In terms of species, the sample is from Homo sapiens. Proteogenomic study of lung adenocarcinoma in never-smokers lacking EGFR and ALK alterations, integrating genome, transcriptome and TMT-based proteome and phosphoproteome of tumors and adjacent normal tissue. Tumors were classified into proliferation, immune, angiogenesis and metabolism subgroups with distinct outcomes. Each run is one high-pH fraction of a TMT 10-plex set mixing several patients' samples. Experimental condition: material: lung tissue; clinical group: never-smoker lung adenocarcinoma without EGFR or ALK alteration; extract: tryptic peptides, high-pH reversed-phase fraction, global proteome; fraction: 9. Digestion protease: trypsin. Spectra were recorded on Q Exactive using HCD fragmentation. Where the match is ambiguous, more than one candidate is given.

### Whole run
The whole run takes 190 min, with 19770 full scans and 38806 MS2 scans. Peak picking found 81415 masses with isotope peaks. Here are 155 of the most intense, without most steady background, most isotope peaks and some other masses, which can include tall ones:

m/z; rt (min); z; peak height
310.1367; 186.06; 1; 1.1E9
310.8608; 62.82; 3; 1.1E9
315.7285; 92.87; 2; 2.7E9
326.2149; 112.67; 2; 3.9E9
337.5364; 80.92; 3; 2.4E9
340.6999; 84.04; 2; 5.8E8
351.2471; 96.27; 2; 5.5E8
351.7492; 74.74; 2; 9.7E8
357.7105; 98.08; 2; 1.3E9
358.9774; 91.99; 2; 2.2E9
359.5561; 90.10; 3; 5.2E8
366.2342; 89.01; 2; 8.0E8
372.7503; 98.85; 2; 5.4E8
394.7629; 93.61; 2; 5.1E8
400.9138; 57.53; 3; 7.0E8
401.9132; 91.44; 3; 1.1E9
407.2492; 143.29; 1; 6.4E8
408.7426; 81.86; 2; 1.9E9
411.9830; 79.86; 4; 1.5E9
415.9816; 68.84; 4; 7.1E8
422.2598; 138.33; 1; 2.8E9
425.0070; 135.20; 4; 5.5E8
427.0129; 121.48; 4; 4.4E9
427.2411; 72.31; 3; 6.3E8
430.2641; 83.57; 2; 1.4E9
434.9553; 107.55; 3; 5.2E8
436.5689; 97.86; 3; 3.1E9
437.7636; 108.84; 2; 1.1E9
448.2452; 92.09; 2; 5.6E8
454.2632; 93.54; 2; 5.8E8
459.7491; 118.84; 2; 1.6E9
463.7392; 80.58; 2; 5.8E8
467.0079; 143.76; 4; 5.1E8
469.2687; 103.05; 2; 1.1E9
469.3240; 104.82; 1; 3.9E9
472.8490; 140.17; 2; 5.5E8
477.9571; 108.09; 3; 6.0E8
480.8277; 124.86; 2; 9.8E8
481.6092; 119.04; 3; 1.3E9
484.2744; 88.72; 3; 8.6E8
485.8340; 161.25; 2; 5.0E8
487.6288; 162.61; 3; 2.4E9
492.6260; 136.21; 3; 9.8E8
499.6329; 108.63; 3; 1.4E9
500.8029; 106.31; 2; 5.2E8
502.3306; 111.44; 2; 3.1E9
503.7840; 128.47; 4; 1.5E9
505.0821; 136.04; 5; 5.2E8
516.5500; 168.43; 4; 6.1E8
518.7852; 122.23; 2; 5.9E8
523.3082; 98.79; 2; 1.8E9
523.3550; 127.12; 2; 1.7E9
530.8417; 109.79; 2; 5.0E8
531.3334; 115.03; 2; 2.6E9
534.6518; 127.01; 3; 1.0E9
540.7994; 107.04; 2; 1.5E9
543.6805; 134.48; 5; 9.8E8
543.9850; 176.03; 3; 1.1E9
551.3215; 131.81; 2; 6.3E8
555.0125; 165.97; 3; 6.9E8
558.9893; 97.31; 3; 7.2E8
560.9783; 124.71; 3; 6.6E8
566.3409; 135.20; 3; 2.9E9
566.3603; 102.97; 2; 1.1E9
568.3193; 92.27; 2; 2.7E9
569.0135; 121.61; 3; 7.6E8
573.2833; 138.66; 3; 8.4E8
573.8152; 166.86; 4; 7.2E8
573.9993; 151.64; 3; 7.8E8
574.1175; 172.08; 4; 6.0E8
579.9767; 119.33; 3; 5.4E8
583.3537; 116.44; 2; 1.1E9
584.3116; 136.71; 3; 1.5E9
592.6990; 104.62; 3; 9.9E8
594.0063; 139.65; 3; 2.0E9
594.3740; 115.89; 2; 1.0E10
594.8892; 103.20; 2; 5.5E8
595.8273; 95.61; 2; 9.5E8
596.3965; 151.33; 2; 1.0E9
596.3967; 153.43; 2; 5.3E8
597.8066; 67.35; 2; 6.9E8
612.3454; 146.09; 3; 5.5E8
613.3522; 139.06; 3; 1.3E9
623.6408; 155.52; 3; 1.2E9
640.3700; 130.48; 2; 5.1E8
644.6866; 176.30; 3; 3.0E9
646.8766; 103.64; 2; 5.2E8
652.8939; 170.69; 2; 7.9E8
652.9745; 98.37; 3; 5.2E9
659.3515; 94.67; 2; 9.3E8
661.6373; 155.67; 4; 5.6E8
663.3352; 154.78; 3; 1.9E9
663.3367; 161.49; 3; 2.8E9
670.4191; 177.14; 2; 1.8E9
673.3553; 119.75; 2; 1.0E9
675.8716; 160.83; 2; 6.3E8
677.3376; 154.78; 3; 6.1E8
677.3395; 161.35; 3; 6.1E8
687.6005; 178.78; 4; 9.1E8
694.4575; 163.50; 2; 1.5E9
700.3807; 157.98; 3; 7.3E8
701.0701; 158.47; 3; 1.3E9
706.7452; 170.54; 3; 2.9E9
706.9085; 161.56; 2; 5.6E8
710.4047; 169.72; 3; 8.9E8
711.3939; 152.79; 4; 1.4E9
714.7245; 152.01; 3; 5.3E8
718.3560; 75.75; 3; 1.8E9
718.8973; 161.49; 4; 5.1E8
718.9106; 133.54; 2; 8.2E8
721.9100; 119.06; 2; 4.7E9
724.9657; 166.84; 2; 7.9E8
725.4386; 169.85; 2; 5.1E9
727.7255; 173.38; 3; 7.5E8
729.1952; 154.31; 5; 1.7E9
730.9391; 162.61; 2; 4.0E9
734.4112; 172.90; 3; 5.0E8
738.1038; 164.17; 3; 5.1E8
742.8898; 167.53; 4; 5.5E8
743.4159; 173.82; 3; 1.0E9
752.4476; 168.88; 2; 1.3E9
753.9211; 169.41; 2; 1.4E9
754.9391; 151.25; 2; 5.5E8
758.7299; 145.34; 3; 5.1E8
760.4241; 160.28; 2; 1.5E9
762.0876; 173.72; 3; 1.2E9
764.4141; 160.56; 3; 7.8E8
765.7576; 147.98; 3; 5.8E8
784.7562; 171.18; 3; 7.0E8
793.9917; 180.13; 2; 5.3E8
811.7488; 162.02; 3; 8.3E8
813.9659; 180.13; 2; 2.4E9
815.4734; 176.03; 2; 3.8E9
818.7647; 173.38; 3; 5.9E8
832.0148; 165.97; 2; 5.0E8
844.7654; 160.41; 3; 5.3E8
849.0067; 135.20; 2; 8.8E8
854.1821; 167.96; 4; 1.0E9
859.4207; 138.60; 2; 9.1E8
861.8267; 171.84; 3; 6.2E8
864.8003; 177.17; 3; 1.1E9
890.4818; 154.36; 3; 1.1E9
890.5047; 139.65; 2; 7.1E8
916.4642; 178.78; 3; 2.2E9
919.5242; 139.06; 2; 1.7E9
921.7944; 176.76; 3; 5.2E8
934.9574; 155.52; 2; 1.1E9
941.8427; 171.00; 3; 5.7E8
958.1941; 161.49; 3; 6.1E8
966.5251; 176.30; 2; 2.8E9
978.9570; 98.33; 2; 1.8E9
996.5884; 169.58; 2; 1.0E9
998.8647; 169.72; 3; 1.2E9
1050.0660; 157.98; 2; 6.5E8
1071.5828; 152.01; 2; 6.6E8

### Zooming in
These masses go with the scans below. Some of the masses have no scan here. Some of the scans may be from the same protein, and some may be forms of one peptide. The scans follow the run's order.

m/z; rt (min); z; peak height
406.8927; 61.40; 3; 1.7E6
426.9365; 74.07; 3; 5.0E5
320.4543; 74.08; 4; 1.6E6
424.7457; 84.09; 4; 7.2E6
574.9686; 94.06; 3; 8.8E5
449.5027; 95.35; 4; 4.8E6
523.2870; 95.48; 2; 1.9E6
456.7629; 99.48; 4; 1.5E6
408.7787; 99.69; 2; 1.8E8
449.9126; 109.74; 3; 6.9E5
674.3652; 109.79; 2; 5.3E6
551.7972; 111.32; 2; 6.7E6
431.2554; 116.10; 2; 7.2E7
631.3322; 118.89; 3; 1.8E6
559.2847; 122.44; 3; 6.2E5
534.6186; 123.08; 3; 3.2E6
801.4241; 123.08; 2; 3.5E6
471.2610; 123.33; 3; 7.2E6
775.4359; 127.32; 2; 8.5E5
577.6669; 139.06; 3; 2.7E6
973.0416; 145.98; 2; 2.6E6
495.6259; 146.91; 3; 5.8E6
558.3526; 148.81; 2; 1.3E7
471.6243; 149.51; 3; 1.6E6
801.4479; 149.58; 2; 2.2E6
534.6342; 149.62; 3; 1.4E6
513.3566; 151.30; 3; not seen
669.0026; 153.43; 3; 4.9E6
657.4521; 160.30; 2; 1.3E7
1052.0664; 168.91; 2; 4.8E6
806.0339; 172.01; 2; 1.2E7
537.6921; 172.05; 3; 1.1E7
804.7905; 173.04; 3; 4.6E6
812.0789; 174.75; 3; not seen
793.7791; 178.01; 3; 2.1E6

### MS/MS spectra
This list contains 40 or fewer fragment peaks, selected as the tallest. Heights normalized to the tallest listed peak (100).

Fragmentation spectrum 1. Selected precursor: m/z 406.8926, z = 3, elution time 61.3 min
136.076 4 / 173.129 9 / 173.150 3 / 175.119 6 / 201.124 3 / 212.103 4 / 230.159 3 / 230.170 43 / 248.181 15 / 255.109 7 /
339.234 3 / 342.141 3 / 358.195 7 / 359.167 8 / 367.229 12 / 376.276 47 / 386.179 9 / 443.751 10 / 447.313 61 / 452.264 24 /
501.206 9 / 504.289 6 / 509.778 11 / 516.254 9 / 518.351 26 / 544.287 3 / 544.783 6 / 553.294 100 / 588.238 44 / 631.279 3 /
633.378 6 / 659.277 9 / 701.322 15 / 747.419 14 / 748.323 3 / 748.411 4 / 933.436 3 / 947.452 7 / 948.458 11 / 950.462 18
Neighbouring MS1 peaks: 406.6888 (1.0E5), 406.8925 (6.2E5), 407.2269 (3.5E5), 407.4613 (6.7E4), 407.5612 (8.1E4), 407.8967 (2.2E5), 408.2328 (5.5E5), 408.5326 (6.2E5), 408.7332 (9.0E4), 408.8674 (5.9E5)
Annotated peaks: 376.28: y1, 447.31: y2, 518.35: y3, 633.38: y4, 747.42: y5, 452.26: y6²⁺, 509.78: y7²⁺, 553.29: y8²⁺, 201.12: b2, 701.32: b6, 443.75: y6-NH3²⁺, 544.29: y8-H2O²⁺, 544.78: y8-NH3²⁺, 173.13: a2, 359.17: SDR internal, 386.18: DRN internal, 501.21: DRND internal, 230.17: whole tag
Best match: ISDRNDAAK[TMT6plex]
Reliability: high
Source protein: Sciellin (SCEL, O95171)

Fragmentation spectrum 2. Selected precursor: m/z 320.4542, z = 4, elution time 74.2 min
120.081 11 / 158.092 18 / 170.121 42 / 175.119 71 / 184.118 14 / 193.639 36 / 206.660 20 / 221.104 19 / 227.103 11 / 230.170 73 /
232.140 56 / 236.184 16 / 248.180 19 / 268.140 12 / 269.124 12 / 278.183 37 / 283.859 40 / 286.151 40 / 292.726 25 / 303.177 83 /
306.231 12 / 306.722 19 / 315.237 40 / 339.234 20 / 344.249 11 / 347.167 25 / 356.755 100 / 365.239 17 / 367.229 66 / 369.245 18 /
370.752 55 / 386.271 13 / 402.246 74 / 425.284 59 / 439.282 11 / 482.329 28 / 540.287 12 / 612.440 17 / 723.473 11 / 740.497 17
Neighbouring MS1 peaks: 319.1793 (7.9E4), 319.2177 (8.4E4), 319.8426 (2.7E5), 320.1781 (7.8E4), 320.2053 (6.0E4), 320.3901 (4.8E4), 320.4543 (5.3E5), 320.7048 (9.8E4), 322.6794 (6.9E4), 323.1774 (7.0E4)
Annotated peaks: 175.12: y1, 303.18: y2, 402.25: y3, 386.27: b1, 193.64: b1²⁺, 612.44: b3, 306.72: b3²⁺, 740.50: b4, 370.75: b4²⁺, 439.28: b5²⁺, 158.09: y1-NH3, 286.15: y2-NH3, 482.33: b2-NH3, 723.47: b4-NH3, 230.17: whole tag
Best match: [TMT6plex]-RILQHVQR
Reliability: high
Source protein: N-acylglucosamine 2-epimerase (RENBP, P51606)

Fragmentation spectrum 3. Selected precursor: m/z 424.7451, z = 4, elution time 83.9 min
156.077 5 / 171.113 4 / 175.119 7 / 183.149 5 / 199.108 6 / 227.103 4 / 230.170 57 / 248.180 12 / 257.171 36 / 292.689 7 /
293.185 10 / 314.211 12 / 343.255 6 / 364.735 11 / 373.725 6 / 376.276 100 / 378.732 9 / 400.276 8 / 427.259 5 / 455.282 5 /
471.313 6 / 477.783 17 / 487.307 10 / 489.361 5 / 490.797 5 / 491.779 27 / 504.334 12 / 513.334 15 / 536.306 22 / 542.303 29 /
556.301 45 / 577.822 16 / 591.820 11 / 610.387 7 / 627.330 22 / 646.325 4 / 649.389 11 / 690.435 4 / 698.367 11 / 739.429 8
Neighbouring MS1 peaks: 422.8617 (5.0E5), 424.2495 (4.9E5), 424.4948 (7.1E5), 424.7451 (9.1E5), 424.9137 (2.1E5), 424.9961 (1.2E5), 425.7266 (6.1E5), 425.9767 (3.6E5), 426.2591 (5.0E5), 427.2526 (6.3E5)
Annotated peaks: 376.28: y1, 513.33: y2, 257.17: y2²⁺, 292.69: y3²⁺, 343.26: b1, 400.28: b2, 471.31: b3, 314.21: b4²⁺, 378.73: b5²⁺, 427.26: b6²⁺, 491.78: b7²⁺, 556.30: b8²⁺, 591.82: b9²⁺, 610.39: b4-NH3, 739.43: b5-NH3, 199.11: EP-CO internal, 227.10: EP internal, 230.17: whole tag
Best match: [TMT6plex]-IGAREPEEAHK[TMT6plex] at M+1
Reliability: high
Source protein: Polynucleotide 5'-hydroxyl-kinase NOL9 (NOL9, Q5SY16)

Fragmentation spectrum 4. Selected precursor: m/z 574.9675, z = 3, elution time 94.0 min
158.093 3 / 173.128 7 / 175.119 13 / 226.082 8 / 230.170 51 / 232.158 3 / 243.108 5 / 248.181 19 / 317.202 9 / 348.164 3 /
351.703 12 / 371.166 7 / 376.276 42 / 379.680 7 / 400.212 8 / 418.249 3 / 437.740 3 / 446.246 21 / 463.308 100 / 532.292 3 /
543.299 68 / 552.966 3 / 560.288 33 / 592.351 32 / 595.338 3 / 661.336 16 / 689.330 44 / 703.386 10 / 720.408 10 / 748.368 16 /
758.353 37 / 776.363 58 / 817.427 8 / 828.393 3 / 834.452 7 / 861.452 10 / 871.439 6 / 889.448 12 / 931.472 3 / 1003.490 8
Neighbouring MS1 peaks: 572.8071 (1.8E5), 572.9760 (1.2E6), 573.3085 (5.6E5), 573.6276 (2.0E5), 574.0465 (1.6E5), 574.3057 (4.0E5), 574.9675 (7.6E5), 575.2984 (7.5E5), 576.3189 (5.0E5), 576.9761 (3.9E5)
Annotated peaks: 376.28: y1, 463.31: y2, 232.16: y2²⁺, 592.35: y3, 720.41: y4, 834.45: y5, 317.20: b1, 446.25: b2, 560.29: b3, 689.33: b4, 776.36: b5, 889.45: b6, 1003.49: b7, 703.39: y4-NH3, 351.70: y4-H2O²⁺, 817.43: y5-NH3, 758.35: b5-H2O, 871.44: b6-H2O, 418.25: a2, 532.29: a3, 661.34: a4, 748.37: a5, 861.45: a6, 243.11: NQ internal, 230.17: whole tag
Best match: [TMT6plex]-SENESLNQESK[TMT6plex]
Reliability: high
Source protein: Actin-histidine N-methyltransferase (SETD3, Q86TU7)

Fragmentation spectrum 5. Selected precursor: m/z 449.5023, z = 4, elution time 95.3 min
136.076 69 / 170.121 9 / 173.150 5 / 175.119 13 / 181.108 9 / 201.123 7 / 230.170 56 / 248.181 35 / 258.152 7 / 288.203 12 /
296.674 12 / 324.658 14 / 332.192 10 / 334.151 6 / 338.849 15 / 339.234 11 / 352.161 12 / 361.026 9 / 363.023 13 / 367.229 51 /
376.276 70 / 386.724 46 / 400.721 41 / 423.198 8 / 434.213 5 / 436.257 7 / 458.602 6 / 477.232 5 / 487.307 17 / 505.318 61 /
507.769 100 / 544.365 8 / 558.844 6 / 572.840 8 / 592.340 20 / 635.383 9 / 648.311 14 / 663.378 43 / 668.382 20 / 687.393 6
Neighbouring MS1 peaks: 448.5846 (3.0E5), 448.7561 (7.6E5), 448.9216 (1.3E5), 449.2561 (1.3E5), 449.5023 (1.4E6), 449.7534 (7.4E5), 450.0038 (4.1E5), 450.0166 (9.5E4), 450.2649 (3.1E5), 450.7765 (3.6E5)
Annotated peaks: 376.28: y1, 505.32: y2, 668.38: y3, 367.23: b1, 592.34: b3, 296.67: b3²⁺, 663.38: b4, 332.19: b4²⁺, 400.72: b5²⁺, 507.77: b7²⁺, 338.85: b7³⁺, 487.31: y2-H2O, 339.23: a1, 635.38: a4, 352.16: HVD internal, 423.20: AHVD internal, 434.21: PQAH internal, 648.31: PQAHVD internal, 136.08: immonium Y, 230.17: whole tag
Best match: [TMT6plex]-HPQAHVDIYEK[TMT6plex]
Reliability: high
Source protein: NADPH:adrenodoxin oxidoreductase, mitochondrial (FDXR, P22570)

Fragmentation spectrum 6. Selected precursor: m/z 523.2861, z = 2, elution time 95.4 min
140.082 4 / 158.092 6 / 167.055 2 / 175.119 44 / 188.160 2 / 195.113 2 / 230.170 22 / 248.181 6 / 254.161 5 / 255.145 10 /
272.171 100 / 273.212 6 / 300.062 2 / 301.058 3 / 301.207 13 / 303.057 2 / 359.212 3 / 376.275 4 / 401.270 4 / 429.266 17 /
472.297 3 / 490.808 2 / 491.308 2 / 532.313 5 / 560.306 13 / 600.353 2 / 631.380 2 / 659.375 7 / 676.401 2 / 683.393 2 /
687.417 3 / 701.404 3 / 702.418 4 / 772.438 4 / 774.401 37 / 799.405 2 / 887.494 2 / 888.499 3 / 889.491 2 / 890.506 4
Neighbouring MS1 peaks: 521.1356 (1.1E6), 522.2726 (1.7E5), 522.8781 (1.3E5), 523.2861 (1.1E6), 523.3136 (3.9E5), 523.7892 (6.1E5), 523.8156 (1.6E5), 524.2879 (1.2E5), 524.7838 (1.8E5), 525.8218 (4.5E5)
Annotated peaks: 175.12: y1, 272.17: y2, 301.21: b1, 429.27: b2, 560.31: b3, 659.38: b4, 774.40: b5, 158.09: y1-NH3, 254.16: y2-H2O, 255.15: y2-NH3, 273.21: a1, 401.27: a2, 532.31: a3, 631.38: a4, 230.17: whole tag
Best match: [TMT6plex]-AQMVDPR
Reliability: high
Source protein: Matrix metalloproteinase-9 (MMP9, P14780)

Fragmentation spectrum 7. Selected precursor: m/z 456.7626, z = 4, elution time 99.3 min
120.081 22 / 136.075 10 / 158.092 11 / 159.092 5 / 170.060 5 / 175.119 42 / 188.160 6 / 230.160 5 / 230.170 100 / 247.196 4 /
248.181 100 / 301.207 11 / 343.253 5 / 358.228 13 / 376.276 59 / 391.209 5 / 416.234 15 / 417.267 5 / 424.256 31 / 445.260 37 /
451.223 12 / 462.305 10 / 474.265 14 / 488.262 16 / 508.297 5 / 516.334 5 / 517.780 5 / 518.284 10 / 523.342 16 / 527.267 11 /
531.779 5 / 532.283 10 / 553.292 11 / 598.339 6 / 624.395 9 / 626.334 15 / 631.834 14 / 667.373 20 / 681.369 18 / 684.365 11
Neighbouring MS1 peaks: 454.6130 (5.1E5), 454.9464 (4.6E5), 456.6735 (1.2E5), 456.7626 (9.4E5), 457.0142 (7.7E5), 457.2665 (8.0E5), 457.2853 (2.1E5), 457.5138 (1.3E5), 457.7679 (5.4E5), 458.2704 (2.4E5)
Annotated peaks: nothing assigned
Best match: none found

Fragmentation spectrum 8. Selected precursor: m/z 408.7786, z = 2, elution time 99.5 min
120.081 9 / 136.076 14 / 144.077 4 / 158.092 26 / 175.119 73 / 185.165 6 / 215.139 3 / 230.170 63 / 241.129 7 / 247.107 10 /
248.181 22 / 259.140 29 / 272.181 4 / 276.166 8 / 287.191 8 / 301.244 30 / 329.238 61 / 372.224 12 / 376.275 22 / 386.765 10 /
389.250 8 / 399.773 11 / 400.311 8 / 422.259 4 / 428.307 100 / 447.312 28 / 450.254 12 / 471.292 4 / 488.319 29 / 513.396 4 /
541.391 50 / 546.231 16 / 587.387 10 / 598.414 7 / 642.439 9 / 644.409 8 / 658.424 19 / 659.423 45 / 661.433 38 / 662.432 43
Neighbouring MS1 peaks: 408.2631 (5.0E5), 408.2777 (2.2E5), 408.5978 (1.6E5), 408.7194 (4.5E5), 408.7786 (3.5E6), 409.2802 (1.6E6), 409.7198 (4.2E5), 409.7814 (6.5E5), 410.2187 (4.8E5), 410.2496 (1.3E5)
Annotated peaks: nothing assigned
Best match: not identified

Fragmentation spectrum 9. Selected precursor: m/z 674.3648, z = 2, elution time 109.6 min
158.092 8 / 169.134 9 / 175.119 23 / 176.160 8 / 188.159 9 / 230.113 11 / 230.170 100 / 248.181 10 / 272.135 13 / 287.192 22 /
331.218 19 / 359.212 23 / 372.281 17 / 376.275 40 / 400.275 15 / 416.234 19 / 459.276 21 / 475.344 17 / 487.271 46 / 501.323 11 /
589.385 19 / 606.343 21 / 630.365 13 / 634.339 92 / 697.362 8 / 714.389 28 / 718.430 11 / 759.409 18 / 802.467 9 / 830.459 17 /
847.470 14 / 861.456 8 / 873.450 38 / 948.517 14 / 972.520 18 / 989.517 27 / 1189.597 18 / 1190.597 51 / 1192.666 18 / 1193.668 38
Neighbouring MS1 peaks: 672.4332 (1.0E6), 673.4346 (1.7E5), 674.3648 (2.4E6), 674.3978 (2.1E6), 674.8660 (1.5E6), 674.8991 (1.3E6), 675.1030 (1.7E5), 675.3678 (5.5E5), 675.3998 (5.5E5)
Annotated peaks: 175.12: y1, 714.39: y6, 861.46: y7, 989.52: y9, 359.21: b1, 416.23: b2, 487.27: b3, 634.34: b4, 830.46: b6, 158.09: y1-NH3, 272.14: y2-NH3, 697.36: y6-NH3, 331.22: a1, 459.28: a3, 606.34: a4, 802.47: a6, 230.17: whole tag
Best match: [TMT6plex]-EGAFPVTQNR
Reliability: high
Source protein: Conserved oligomeric Golgi complex subunit 1 (COG1, Q8WTW3)
Probably co-isolated: [TMT6plex]-GLTEENVK[TMT6plex] (2+), giving 376.28: y1, 400.28: b2, 475.34: y2, 501.32: b3, 589.39: y3, 630.37: b4, 718.43: y4, 759.41: b5, 847.47: y5, 873.45: b6, 948.52: y6, 972.52: b7

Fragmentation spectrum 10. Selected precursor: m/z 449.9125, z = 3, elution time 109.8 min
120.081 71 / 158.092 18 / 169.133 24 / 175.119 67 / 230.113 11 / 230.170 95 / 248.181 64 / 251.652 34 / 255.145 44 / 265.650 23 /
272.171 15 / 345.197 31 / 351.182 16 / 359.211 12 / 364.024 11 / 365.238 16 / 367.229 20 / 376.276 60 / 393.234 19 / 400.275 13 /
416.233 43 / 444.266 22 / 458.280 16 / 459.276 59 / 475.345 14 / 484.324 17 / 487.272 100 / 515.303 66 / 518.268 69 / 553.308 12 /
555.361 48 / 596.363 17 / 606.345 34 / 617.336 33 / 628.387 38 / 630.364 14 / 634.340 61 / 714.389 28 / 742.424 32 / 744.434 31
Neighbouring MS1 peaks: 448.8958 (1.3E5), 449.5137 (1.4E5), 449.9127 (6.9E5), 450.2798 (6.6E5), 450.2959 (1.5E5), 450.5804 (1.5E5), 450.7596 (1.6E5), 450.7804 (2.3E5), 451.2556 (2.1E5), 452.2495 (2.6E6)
The same neutral mass as scan 9, in a different charge state and at about the same time. Recurring here: that scan's b1, b2, b3, b4, y1 and y6.
Annotated peaks: 175.12: y1, 518.27: y4, 617.34: y5, 714.39: y6, 359.21: b1, 416.23: b2, 487.27: b3, 634.34: b4, 158.09: y1-NH3, 459.28: a3, 606.35: a4, 120.08: immonium F, 230.17: whole tag
Best match: [TMT6plex]-EGAFPVTQNR
Reliability: high
Source protein: Conserved oligomeric Golgi complex subunit 1 (COG1, Q8WTW3)

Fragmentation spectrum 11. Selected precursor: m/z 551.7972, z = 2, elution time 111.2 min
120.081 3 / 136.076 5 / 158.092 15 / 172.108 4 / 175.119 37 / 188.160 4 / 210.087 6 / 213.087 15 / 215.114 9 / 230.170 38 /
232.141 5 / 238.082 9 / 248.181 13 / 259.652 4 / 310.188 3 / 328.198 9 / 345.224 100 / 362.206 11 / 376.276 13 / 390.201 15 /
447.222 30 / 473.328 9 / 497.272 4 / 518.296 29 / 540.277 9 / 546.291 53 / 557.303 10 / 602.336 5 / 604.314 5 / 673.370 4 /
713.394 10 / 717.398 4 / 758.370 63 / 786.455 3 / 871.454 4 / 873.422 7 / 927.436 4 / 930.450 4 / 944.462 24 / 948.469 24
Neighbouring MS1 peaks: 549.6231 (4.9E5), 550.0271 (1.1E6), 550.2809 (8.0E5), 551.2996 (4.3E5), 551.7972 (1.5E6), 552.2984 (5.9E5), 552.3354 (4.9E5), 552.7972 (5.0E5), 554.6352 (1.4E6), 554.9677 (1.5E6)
Annotated peaks: 175.12: y1, 232.14: y2, 345.22: y3, 557.30: y5, 713.39: y7, 390.20: b1, 447.22: b2, 546.29: b3, 758.37: b5, 871.45: b6, 158.09: y1-NH3, 215.11: y2-NH3, 328.20: y3-NH3, 540.28: y5-NH3, 362.21: a1, 518.30: a3, 213.09: PD internal, 230.17: whole tag
Best match: [TMT6plex]-C[Carbamidomethyl]GVPDLGR
Reliability: high
Source protein: Matrix metalloproteinase-9 (MMP9, P14780)

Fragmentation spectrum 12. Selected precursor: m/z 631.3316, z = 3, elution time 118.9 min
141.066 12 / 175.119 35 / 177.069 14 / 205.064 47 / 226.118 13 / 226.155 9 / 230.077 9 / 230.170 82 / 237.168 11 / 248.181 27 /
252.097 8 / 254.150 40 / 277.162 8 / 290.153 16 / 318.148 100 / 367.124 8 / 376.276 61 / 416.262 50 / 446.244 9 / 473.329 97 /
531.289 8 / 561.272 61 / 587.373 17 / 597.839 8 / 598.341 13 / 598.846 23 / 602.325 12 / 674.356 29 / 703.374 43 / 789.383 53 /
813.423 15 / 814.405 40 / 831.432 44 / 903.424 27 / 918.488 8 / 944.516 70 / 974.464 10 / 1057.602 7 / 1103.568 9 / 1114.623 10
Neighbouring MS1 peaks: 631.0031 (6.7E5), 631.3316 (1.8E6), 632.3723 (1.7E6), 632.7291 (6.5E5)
Annotated peaks: 376.28: y1, 473.33: y2, 237.17: y2²⁺, 587.37: y3, 446.24: b2, 561.27: b3, 674.36: b4, 789.38: b5, 903.42: b6, 974.46: b7, 230.17: whole tag
Best match: [TMT6plex]-SEDLDNATEVNPK[TMT6plex] at M+2
Reliability: fairly high
Source protein: Sciellin (SCEL, O95171)

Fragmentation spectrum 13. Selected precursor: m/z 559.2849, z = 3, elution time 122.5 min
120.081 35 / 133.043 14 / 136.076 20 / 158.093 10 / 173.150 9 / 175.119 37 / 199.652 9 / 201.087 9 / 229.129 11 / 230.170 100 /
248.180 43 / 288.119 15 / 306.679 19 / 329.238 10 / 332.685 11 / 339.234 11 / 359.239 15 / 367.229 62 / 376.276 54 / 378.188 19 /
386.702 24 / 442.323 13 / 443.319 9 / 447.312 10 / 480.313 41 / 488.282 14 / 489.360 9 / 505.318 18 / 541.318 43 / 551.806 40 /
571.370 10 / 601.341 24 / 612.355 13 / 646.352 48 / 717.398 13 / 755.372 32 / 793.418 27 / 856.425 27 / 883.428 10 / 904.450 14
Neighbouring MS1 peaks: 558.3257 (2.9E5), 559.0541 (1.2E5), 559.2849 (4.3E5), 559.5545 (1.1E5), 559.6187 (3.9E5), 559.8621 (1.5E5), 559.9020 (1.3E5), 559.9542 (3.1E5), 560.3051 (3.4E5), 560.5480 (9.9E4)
Annotated peaks: 175.12: y1, 359.24: y3, 488.28: y4, 646.35: y6, 793.42: y7, 367.23: b1, 480.31: b2, 755.37: b4, 378.19: b4²⁺, 883.43: b5, 158.09: y1-NH3, 229.13: y2-NH3, 904.45: y8-NH3, 339.23: a1, 201.09: AE internal, 288.12: SAE internal, 120.08: immonium F, 133.04: immonium C(cam), 230.17: whole tag
Best match: [TMT6plex]-HLC[Carbamidomethyl]DQFSAEIAR
Reliability: high
Source protein: Guanine nucleotide exchange factor DBS (MCF2L, O15068)

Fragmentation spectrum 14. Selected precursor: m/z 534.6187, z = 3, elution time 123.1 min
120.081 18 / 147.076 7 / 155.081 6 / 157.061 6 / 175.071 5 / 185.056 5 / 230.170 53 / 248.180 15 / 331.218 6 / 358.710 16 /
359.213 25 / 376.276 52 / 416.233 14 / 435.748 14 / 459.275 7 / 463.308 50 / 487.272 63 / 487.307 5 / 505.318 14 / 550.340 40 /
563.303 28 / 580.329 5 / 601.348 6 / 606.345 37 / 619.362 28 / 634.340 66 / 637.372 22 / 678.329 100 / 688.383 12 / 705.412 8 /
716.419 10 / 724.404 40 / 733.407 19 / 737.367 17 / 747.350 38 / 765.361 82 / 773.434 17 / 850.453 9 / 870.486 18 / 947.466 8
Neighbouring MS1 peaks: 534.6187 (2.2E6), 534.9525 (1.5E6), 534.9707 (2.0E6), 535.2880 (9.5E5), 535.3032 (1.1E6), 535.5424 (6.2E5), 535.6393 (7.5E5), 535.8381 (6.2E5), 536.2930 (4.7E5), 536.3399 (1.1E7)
Annotated peaks: 376.28: y1, 463.31: y2, 550.34: y3, 637.37: y4, 724.40: y5, 359.21: b1, 416.23: b2, 563.30: b3, 678.33: b4, 765.36: b5, 619.36: y4-H2O, 747.35: b5-H2O, 947.47: b7-H2O, 331.22: a1, 737.37: a5, 147.08: SS-CO internal, 157.06: SS-H2O internal, 175.07: SS internal, 120.08: immonium F, 230.17: whole tag
Best match: [TMT6plex]-EGFDSISSSSK[TMT6plex]
Reliability: high
Source protein: Conserved oligomeric Golgi complex subunit 1 (COG1, Q8WTW3)

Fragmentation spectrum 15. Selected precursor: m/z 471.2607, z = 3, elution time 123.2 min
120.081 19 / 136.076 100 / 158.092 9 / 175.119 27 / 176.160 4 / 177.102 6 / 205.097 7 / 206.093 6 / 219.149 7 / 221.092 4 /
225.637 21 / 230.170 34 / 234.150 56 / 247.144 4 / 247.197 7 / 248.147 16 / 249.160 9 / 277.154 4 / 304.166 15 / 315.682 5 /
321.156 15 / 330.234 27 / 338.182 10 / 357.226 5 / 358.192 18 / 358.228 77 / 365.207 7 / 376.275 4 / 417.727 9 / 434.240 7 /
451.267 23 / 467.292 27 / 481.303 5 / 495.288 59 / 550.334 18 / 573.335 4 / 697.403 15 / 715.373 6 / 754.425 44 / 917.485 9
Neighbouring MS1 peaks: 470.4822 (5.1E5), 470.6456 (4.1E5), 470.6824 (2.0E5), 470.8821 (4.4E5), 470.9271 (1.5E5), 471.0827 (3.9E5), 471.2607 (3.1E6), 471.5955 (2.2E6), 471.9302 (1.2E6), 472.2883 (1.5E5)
Annotated peaks: 175.12: y1, 338.18: y2, 451.27: y3, 550.33: y4, 697.40: y5, 754.43: y6, 917.49: y7, 358.23: b1, 495.29: b2, 248.15: b2²⁺, 715.37: b4, 358.19: b4²⁺, 158.09: y1-NH3, 321.16: y2-NH3, 434.24: y3-NH3, 330.23: a1, 467.29: a2, 177.10: GF-CO internal, 205.10: GF internal, 219.15: FV-CO internal, 221.09: YG internal, 247.14: FV internal, 249.16: LY-CO internal, 277.15: LY internal, 304.17: GFV internal, 120.08: immonium F, 136.08: immonium Y, 230.17: whole tag
Best match: [TMT6plex]-QHYGFVLYR
Reliability: high
Source protein: Beta-galactosidase (GLB1, P16278)

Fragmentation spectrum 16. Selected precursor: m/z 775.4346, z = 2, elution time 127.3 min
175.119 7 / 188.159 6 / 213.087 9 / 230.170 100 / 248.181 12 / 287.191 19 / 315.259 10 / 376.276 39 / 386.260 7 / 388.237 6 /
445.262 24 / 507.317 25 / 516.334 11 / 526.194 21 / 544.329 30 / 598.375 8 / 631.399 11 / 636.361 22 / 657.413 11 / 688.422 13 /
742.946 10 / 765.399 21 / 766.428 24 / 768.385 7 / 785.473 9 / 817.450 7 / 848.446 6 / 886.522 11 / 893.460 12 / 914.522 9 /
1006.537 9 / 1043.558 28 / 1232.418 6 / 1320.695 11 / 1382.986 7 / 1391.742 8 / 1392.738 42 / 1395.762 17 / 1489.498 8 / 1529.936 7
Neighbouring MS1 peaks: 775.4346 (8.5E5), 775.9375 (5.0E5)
Annotated peaks: 376.28: y1, 507.32: y2, 636.36: y3, 765.40: y4, 893.46: y5, 1006.54: y6, 287.19: b1, 388.24: b2, 445.26: b3, 544.33: b4, 657.41: b5, 785.47: b6, 914.52: b7, 1043.56: b8, 516.33: a4, 886.52: a7, 766.43: parent-H2O²⁺, 230.17: whole tag
Best match: [TMT6plex]-GTGVLQEEMK[TMT6plex]
Reliability: high
Source protein: Conserved oligomeric Golgi complex subunit 1 (COG1, Q8WTW3)

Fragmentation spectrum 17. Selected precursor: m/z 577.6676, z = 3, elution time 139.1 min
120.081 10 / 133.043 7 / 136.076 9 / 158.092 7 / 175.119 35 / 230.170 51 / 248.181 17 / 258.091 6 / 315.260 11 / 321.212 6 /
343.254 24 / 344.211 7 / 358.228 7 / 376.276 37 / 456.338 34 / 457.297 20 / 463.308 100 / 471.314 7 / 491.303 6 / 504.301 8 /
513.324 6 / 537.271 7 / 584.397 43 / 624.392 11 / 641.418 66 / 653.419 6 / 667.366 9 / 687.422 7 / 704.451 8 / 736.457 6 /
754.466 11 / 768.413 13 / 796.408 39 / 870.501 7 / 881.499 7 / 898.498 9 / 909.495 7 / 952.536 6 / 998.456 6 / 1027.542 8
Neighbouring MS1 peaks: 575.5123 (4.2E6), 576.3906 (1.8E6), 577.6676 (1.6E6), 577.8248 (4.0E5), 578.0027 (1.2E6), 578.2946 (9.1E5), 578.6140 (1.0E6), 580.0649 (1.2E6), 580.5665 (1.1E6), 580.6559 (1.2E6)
Annotated peaks: 376.28: y1, 463.31: y2, 704.45: y4, 343.25: b1, 456.34: b2, 584.40: b3, 641.42: b4, 898.50: b6, 1027.54: b7, 687.42: y4-NH3, 344.21: y4-NH3²⁺, 624.39: b4-NH3, 315.26: a1, 870.50: a6, 258.09: PC[Carbamidomethyl] internal, 133.04: immonium C(cam), 230.17: whole tag
Best match: [TMT6plex]-ILQGPC[Carbamidomethyl]EQISK[TMT6plex]
Reliability: high
Source protein: Ras association domain-containing protein 2 (RASSF2, P50749)

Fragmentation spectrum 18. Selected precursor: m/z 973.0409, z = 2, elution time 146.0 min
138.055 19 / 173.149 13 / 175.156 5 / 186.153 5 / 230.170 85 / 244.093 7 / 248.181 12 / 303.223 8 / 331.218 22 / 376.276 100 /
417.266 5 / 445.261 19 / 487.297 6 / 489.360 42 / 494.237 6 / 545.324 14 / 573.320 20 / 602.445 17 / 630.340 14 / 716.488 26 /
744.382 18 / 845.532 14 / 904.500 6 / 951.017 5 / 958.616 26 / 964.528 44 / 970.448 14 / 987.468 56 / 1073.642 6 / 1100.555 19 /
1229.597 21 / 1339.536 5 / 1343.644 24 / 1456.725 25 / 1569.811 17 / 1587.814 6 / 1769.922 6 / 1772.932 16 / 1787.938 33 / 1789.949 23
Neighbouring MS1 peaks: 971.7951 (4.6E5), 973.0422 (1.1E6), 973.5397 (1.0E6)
Annotated peaks: 376.28: y1, 489.36: y2, 602.45: y3, 716.49: y4, 845.53: y5, 958.62: y6, 1073.64: y7, 331.22: b1, 445.26: b2, 573.32: b3, 630.34: b4, 744.38: b5, 987.47: b7, 1100.56: b8, 1229.60: b9, 1343.64: b10, 1456.73: b11, 1569.81: b12, 970.45: b7-NH3, 303.22: a1, 417.27: a2, 545.32: a3, 964.53: parent-NH3²⁺, 244.09: QD internal, 230.17: whole tag
Best match: [TMT6plex]-TNQGNQDLENLIK[TMT6plex]
Reliability: high
Source protein: Sciellin (SCEL, O95171)

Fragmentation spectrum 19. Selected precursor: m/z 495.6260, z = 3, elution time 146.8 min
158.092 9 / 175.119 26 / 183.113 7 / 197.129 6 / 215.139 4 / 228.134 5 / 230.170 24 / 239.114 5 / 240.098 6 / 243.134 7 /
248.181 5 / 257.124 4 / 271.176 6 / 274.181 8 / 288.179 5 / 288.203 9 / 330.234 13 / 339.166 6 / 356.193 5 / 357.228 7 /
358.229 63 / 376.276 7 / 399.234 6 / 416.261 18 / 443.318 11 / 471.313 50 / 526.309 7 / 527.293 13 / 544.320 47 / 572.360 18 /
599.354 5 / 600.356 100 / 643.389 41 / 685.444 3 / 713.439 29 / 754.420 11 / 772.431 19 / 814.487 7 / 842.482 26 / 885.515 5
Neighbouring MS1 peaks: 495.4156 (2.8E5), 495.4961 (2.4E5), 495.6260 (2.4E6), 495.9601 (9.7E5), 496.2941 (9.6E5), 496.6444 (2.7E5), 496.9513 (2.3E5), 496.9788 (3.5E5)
Annotated peaks: 175.12: y1, 288.20: y2, 416.26: y3, 544.32: y4, 643.39: y5, 772.43: y6, 885.52: y7, 358.23: b1, 471.31: b2, 600.36: b3, 713.44: b4, 842.48: b5, 158.09: y1-NH3, 271.18: y2-NH3, 399.23: y3-NH3, 526.31: y4-H2O, 527.29: y4-NH3, 754.42: y6-H2O, 330.23: a1, 443.32: a2, 572.36: a3, 685.44: a4, 814.49: a5, 215.14: LE-CO internal, 228.13: VQ internal, 243.13: LE internal, 257.12: QQ internal, 356.19: VQQ internal, 230.17: whole tag
Best match: [TMT6plex]-QLELEVQQLR
Reliability: high
Source protein: Envoplakin (EVPL, Q92817)

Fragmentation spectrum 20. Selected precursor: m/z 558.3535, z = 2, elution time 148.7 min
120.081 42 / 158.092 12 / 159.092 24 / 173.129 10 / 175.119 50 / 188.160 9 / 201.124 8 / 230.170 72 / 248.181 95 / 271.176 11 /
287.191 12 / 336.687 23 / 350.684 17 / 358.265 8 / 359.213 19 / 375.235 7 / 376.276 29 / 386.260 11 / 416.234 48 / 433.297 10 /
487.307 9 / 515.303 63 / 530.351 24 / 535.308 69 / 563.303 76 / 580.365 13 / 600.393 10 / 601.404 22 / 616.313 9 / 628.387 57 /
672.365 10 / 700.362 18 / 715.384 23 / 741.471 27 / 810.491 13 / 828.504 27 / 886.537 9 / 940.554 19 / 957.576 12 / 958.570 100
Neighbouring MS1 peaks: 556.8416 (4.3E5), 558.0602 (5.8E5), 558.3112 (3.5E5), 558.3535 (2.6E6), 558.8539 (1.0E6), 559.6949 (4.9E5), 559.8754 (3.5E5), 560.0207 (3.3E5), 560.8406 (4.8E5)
Annotated peaks: 175.12: y1, 375.24: y3, 601.40: y5, 287.19: b1, 386.26: b2, 515.30: b3, 628.39: b4, 741.47: b5, 828.50: b6, 158.09: y1-NH3, 271.18: y2-NH3, 810.49: b6-H2O, 358.27: a2, 487.31: a3, 600.39: a4, 230.17: whole tag
Best match: [TMT6plex]-GVEILSLR
Reliability: high
Source protein: Mucin-3A (MUC3A, Q02505) (or a close relative)

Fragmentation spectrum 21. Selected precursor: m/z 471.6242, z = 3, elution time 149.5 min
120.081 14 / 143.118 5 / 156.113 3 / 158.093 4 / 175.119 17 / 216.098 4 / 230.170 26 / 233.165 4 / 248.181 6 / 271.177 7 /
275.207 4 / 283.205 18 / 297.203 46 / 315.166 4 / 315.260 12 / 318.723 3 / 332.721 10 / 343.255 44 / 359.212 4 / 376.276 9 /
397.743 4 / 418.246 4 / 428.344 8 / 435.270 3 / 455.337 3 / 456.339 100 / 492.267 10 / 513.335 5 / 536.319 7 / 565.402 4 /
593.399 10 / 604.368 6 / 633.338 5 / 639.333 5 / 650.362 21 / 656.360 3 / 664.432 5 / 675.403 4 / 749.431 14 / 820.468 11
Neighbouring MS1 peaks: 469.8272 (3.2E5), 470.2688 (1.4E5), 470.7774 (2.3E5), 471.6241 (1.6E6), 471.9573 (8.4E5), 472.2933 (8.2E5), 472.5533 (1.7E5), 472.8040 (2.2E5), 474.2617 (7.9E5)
Annotated peaks: 175.12: y1, 435.27: y3, 536.32: y4, 650.36: y5, 749.43: y6, 820.47: y7, 343.26: b1, 456.34: b2, 593.40: b3, 297.20: b3²⁺, 664.43: b4, 332.72: b4²⁺, 158.09: y1-NH3, 271.18: y2-NH3, 418.25: y3-NH3, 633.34: y5-NH3, 315.26: a1, 428.34: a2, 565.40: a3, 216.10: NT internal, 315.17: VNT internal, 120.08: immonium F, 230.17: whole tag
Best match: [TMT6plex]-LLHAVNTFLR
Reliability: high
Source protein: Isoform 2 of Cytoplasmic FMR1-interacting protein 1 (CYFIP1, Q7L576-2)

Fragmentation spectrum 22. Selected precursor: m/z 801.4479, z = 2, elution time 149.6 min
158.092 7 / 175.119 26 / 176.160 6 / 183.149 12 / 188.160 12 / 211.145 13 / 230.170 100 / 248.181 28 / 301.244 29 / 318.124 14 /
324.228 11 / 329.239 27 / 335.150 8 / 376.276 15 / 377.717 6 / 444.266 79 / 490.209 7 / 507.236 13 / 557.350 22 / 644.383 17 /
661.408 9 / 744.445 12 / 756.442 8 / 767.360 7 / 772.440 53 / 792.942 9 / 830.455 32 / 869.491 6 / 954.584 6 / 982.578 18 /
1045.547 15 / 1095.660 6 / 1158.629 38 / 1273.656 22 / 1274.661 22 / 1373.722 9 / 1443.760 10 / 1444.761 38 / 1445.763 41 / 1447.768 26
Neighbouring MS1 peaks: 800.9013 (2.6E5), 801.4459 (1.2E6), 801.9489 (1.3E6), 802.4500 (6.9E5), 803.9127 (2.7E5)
Annotated peaks: 175.12: y1, 335.15: y2, 507.24: y4, 830.46: y7, 1045.55: y9, 1158.63: y10, 1273.66: y11, 329.24: b1, 444.27: b2, 557.35: b3, 644.38: b4, 772.44: b5, 869.49: b6, 982.58: b7, 1095.66: b8, 158.09: y1-NH3, 318.12: y2-NH3, 490.21: y4-NH3, 301.24: a1, 744.45: a5, 954.58: a7, 792.94: parent-NH3²⁺, 183.15: PL-CO internal, 211.15: PL internal, 324.23: PLI internal, 230.17: whole tag, 1274.66: y11 isotope
Best match: [TMT6plex]-VDLSQPLIATC[Carbamidomethyl]R
Reliability: high
Source protein: Thiosulfate sulfurtransferase (TST, Q16762)

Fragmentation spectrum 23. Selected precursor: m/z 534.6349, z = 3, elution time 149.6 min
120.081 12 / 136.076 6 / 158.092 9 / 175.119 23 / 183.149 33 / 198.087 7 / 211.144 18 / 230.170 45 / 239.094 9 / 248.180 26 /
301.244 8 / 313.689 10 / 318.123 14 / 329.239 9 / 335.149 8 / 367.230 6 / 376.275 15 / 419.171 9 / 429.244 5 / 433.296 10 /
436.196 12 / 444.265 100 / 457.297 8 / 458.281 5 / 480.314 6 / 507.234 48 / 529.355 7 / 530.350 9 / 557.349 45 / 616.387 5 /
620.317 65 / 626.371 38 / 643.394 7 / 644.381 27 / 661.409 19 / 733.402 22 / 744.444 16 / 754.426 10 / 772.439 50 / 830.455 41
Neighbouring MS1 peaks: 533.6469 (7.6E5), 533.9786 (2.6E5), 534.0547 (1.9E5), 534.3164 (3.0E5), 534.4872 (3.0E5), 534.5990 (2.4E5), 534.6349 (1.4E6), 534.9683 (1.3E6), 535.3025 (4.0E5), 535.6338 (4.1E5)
Same neutral mass as scan 22, at another charge and at about the same time. Recurring here: that scan's b2, b3, b4, b5, y1, y2, y4 and y7.
Annotated peaks: 175.12: y1, 335.15: y2, 436.20: y3, 507.23: y4, 620.32: y5, 733.40: y6, 830.46: y7, 329.24: b1, 444.27: b2, 557.35: b3, 644.38: b4, 772.44: b5, 158.09: y1-NH3, 318.12: y2-NH3, 419.17: y3-NH3, 626.37: b4-H2O, 754.43: b5-H2O, 301.24: a1, 529.36: a3, 616.39: a4, 744.44: a5, 183.15: PL-CO internal, 211.14: PL internal, 230.17: whole tag
Best match: [TMT6plex]-VDLSQPLIATC[Carbamidomethyl]R
Reliability: high
Source protein: Thiosulfate sulfurtransferase (TST, Q16762)

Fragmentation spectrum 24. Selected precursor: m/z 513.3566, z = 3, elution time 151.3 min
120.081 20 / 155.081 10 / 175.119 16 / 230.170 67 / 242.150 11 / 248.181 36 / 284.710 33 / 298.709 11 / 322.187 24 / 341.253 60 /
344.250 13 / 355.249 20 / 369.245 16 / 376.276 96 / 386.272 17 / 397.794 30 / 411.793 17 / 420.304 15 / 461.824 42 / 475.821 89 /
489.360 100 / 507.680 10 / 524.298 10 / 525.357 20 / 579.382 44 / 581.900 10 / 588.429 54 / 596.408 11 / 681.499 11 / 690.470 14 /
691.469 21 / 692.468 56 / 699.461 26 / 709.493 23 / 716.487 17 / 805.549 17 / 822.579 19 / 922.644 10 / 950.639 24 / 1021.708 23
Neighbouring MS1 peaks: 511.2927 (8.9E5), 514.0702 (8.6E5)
Annotated peaks: 376.28: y1, 489.36: y2, 588.43: y3, 716.49: y4, 386.27: b1, 596.41: b3, 298.71: b3²⁺, 709.49: b4, 355.25: b4²⁺, 822.58: b5, 411.79: b5²⁺, 950.64: b6, 475.82: b6²⁺, 525.36: b7²⁺, 581.90: b8²⁺, 699.46: y4-NH3, 579.38: b3-NH3, 692.47: b4-NH3, 805.55: b5-NH3, 681.50: a4, 922.64: a6, 507.68: parent-NH3³⁺, 242.15: LQ internal, 230.17: whole tag
Best match: [TMT6plex]-RPLLLQVLK[TMT6plex]
Reliability: high
Source protein: Telomere length regulation protein TEL2 homolog (TELO2, Q9Y4R8)

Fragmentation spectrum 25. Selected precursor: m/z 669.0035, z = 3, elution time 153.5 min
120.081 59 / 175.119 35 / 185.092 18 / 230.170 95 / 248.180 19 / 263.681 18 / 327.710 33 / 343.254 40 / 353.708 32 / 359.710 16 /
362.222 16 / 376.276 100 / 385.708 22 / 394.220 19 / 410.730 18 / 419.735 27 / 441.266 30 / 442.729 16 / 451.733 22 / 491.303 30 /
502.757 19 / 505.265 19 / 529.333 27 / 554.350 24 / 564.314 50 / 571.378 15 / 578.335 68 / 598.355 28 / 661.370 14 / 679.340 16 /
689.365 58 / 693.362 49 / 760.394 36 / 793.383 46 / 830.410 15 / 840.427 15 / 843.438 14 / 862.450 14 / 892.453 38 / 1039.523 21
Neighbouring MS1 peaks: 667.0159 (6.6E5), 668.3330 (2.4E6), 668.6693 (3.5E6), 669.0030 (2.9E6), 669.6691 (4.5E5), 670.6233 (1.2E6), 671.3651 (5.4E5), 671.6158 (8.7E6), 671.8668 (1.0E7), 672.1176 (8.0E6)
Annotated peaks: 376.28: y1, 491.30: y2, 578.34: y3, 693.36: y4, 840.43: y5, 343.25: b1, 529.33: b2, 689.37: b3, 760.39: b4, 843.44: b5-H2O, 661.37: a3, 120.08: immonium F, 230.17: whole tag
Best match: [TMT6plex]-LWC[Carbamidomethyl]ATTSNFDSDK[TMT6plex] at M+2
Reliability: high
Source protein: Matrix metalloproteinase-9 (MMP9, P14780)

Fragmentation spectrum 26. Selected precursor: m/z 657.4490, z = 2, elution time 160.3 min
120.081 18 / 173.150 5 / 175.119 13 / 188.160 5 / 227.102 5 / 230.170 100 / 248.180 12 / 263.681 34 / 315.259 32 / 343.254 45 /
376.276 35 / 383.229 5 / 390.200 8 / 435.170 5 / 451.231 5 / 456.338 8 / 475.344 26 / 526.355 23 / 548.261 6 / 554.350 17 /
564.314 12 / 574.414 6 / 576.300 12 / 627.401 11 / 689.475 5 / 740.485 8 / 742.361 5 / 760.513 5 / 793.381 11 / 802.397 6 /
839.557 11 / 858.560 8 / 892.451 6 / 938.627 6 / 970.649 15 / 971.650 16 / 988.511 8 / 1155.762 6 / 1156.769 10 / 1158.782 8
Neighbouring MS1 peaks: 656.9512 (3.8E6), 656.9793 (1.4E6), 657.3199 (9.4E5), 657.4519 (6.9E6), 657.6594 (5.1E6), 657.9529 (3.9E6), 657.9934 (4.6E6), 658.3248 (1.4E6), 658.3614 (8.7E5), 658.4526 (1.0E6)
Annotated peaks: 376.28: y1, 475.34: y2, 574.41: y3, 858.56: y6, 971.65: y7, 343.25: b1, 456.34: b2, 627.40: b4, 740.49: b5, 839.56: b6, 938.63: b7, 315.26: a1, 230.17: whole tag
Best match: [TMT6plex]-LLGNLVVK[TMT6plex]
Reliability: high
Source protein: Telomere length regulation protein TEL2 homolog (TELO2, Q9Y4R8)

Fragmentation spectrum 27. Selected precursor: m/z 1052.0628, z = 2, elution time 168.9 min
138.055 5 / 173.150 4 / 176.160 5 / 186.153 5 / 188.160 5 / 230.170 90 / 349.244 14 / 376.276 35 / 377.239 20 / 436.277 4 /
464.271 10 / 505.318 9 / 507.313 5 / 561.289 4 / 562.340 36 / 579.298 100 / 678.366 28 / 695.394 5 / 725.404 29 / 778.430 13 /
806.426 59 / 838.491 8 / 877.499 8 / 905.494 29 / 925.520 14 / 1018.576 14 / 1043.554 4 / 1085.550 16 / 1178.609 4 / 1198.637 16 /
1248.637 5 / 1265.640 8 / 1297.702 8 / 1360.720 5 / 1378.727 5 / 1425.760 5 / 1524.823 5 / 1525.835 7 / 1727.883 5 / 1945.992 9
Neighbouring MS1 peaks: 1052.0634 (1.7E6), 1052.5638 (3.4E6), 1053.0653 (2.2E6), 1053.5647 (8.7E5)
Annotated peaks: 376.28: y1, 505.32: y2, 562.34: y3, 725.40: y4, 838.49: y5, 925.52: y6, 1085.55: y7, 1198.64: y8, 1297.70: y9, 1425.76: y10, 1524.82: y11, 377.24: b1, 464.27: b2, 579.30: b3, 678.37: b4, 806.43: b5, 905.49: b6, 1018.58: b7, 1178.61: b8, 1265.64: b9, 1378.73: b10, 561.29: b3-H2O, 1360.72: b10-H2O, 349.24: a1, 436.28: a2, 778.43: a5, 877.50: a6, 1043.55: parent-NH3²⁺, 230.17: whole tag, 1525.84: y11 isotope
Best match: [TMT6plex]-FSDVQVLC[Carbamidomethyl]SLYGEK[TMT6plex]
Reliability: high
Source protein: Envoplakin (EVPL, Q92817)

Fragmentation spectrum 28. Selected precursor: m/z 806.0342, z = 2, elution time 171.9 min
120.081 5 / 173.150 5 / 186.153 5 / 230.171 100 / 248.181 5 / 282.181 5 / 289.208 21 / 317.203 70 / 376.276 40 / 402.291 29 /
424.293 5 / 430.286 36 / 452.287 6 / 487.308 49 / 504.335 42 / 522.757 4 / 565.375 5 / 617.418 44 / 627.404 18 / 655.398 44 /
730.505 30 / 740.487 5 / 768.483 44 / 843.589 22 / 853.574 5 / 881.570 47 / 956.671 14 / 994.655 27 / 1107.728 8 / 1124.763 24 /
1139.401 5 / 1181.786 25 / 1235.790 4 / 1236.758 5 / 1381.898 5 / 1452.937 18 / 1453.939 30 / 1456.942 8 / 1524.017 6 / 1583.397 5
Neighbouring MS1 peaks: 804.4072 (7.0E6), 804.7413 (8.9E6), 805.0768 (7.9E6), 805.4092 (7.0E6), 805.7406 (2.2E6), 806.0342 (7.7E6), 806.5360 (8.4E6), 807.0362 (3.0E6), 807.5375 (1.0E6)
Annotated peaks: 376.28: y1, 504.34: y2, 617.42: y3, 730.51: y4, 843.59: y5, 956.67: y6, 1124.76: y8, 1181.79: y9, 317.20: b1, 430.29: b2, 487.31: b3, 655.40: b5, 768.48: b6, 881.57: b7, 994.66: b8, 1107.73: b9, 1235.79: b10, 289.21: a1, 402.29: a2, 627.40: a5, 740.49: a6, 853.57: a7, 282.18: PAL internal, 230.17: whole tag
Best match: [TMT6plex]-SLGPALLLLQK[TMT6plex]
Reliability: high
Source protein: Matrix metalloproteinase-9 (MMP9, P14780)

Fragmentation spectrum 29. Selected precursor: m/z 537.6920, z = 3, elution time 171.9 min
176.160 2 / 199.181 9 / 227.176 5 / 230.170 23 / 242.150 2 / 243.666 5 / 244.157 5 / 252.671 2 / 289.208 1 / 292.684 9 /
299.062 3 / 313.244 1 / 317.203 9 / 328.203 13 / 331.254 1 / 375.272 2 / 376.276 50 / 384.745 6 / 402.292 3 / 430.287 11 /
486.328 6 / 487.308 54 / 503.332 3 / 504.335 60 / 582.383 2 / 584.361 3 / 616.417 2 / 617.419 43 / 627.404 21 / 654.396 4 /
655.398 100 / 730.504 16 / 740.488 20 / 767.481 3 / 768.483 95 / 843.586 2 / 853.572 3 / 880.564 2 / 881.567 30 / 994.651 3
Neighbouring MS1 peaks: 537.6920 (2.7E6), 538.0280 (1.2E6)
Same neutral mass as scan 28, in a different charge state and at about the same time. Shared peaks include that scan's b6, b7, b8, y1, y2, y3, y4 and y5.
Annotated peaks: 376.28: y1, 504.34: y2, 252.67: y2²⁺, 617.42: y3, 730.50: y4, 843.59: y5, 317.20: b1, 430.29: b2, 487.31: b3, 584.36: b4, 655.40: b5, 768.48: b6, 881.57: b7, 994.65: b8, 486.33: y2-H2O, 244.16: y2-NH3²⁺, 289.21: a1, 402.29: a2, 627.40: a5, 740.49: a6, 853.57: a7, 199.18: LL-CO internal, 227.18: LL internal, 242.15: LQ internal, 230.17: whole tag
Best match: [TMT6plex]-SLGPALLLLQK[TMT6plex]
Reliability: high
Source protein: Matrix metalloproteinase-9 (MMP9, P14780)

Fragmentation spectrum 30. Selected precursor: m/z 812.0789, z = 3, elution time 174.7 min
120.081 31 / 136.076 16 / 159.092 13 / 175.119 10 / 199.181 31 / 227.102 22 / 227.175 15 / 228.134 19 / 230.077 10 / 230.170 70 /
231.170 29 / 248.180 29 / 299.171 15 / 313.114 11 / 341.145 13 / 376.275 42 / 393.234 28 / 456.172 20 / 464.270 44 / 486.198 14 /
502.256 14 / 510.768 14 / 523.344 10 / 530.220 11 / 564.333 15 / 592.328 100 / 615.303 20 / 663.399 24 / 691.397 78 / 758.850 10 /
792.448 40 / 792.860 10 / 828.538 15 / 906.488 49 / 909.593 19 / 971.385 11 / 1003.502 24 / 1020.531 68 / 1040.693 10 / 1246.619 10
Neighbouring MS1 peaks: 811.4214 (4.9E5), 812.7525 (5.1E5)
Annotated peaks: 231.17: y2, 393.23: b1, 464.27: b2, 592.33: b3, 691.40: b4, 792.45: b5, 906.49: b6, 1020.53: b7, 1246.62: b9, 1003.50: b7-NH3, 564.33: a3, 663.40: a4, 199.18: LL-CO internal, 227.10: PE internal, 227.18: LL internal, 228.13: QV internal, 230.08: ND internal, 299.17: AQV internal, 341.15: NPE internal, 456.17: PEND internal, 136.08: immonium Y, 230.17: whole tag
Best match: [TMT6plex]-YAQVTNNPENDGC[Carbamidomethyl]INAVLLV at M+1
Reliability: low
Alternatives: [TMT6plex]-YAQVTNNPENDGC[Carbamidomethyl]IN[Deamidated]AVLLV (very low); [TMT6plex]-YAQVTNNPEN[Deamidated]DGC[Carbamidomethyl]INAVLLV (very low)
The extra dalton could be deamidation or an isotope peak.
Source protein: Ribosome biogenesis protein NSA2 homolog (NSA2, O95478)

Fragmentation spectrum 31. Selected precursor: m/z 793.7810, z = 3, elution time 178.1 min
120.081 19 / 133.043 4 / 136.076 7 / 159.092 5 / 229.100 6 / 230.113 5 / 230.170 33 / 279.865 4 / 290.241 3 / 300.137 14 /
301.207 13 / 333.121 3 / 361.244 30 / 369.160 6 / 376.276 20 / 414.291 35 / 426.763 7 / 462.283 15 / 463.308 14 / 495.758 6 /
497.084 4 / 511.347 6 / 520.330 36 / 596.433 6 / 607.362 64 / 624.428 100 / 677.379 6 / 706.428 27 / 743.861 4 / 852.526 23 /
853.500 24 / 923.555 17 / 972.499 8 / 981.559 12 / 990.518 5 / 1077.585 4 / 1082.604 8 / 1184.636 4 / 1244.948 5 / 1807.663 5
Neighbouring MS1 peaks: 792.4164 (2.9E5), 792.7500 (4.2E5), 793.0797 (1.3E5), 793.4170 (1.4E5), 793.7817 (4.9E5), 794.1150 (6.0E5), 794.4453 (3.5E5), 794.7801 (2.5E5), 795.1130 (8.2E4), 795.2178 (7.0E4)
Annotated peaks: 376.28: y1, 463.31: y2, 520.33: y3, 607.36: y4, 706.43: y5, 853.50: y6, 981.56: y7, 1082.60: y8, 301.21: b1, 414.29: b2, 511.35: b3, 624.43: b4, 852.53: b6, 923.56: b7, 1184.64: b9, 596.43: a4, 229.10: PM internal, 230.11: TQ internal, 300.14: PMA internal, 333.12: AC[Carbamidomethyl]T internal, 120.08: immonium F, 133.04: immonium C(cam), 230.17: whole tag
Best match: [TMT6plex]-ALPLPMAC[Carbamidomethyl]TLTQFVSGSK[TMT6plex]
Reliability: high
Source protein: Activating transcription factor 7-interacting protein 1 (ATF7IP, Q6VMQ6)

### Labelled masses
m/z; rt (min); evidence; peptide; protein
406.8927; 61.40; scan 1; ISDRNDAAK[TMT6plex]; SCEL
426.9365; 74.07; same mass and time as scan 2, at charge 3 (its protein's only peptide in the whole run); [TMT6plex]-RILQHVQR; RENBP (rests on one peptide)
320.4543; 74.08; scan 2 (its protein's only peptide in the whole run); [TMT6plex]-RILQHVQR; RENBP (rests on one peptide)
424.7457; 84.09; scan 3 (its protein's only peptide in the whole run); [TMT6plex]-IGAREPEEAHK[TMT6plex] at M+1; NOL9 (rests on one peptide)
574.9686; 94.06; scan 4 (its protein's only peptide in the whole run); [TMT6plex]-SENESLNQESK[TMT6plex]; SETD3 (rests on one peptide)
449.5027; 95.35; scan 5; [TMT6plex]-HPQAHVDIYEK[TMT6plex]; FDXR
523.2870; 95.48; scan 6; [TMT6plex]-AQMVDPR; MMP9
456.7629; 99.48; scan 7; not assigned; -
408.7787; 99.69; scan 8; not assigned; -
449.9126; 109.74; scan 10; [TMT6plex]-EGAFPVTQNR; COG1
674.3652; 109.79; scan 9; [TMT6plex]-EGAFPVTQNR; COG1
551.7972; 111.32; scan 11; [TMT6plex]-C[Carbamidomethyl]GVPDLGR; MMP9
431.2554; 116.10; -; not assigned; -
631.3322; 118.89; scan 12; [TMT6plex]-SEDLDNATEVNPK[TMT6plex] at M+2; SCEL
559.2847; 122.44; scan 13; [TMT6plex]-HLC[Carbamidomethyl]DQFSAEIAR; MCF2L
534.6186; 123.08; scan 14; [TMT6plex]-EGFDSISSSSK[TMT6plex]; COG1
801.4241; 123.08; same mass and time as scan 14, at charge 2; [TMT6plex]-EGFDSISSSSK[TMT6plex]; COG1
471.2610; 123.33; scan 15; [TMT6plex]-QHYGFVLYR; GLB1
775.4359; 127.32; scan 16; [TMT6plex]-GTGVLQEEMK[TMT6plex]; COG1
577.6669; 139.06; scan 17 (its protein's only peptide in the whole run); [TMT6plex]-ILQGPC[Carbamidomethyl]EQISK[TMT6plex]; RASSF2 (rests on one peptide)
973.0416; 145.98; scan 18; [TMT6plex]-TNQGNQDLENLIK[TMT6plex]; SCEL
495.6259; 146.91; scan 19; [TMT6plex]-QLELEVQQLR; EVPL
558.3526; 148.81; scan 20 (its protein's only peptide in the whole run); [TMT6plex]-GVEILSLR; MUC3A (or a close relative) (rests on one peptide)
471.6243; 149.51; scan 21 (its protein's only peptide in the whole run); [TMT6plex]-LLHAVNTFLR; CYFIP1 (rests on one peptide)
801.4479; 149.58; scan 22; [TMT6plex]-VDLSQPLIATC[Carbamidomethyl]R; TST
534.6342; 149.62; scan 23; [TMT6plex]-VDLSQPLIATC[Carbamidomethyl]R; TST
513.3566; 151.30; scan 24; [TMT6plex]-RPLLLQVLK[TMT6plex]; TELO2
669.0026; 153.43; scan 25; [TMT6plex]-LWC[Carbamidomethyl]ATTSNFDSDK[TMT6plex] at M+2; MMP9
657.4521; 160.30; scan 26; [TMT6plex]-LLGNLVVK[TMT6plex]; TELO2
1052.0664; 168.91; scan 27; [TMT6plex]-FSDVQVLC[Carbamidomethyl]SLYGEK[TMT6plex]; EVPL
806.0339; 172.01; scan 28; [TMT6plex]-SLGPALLLLQK[TMT6plex]; MMP9
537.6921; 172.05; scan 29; [TMT6plex]-SLGPALLLLQK[TMT6plex]; MMP9
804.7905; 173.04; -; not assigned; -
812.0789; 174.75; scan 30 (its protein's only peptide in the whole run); [TMT6plex]-YAQVTNNPENDGC[Carbamidomethyl]INAVLLV at M+1 (uncertain); NSA2 (rests on one peptide)
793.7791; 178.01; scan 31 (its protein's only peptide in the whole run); [TMT6plex]-ALPLPMAC[Carbamidomethyl]TLTQFVSGSK[TMT6plex]; ATF7IP (rests on one peptide)

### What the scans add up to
- Scans 1, 12 and 18: 3 peptides of Sciellin (SCEL, O95171). These scans cover residues 98-106, 347-359 and 443-455 of its 688 residues.
- Scans 6, 11, 25, 28 and 29: 4 peptides of Matrix metalloproteinase-9 (MMP9, P14780). These scans cover residues 66-76, 99-106, 371-383 and 639-645 of its 707 residues.
- Scans 9, 10, 14 and 16: 3 peptides of Conserved oligomeric Golgi complex subunit 1 (COG1, Q8WTW3). These scans cover residues 307-316, 432-442 and 796-805 of its 980 residues.
- Scans 19 and 27: 2 peptides of Envoplakin (EVPL, Q92817). These scans cover residues 617-630 and 1404-1413 of its 2033 residues.
- Scans 24 and 26: 2 peptides of Telomere length regulation protein TEL2 homolog (TELO2, Q9Y4R8). These scans cover residues 284-291 and 329-337 of its 837 residues.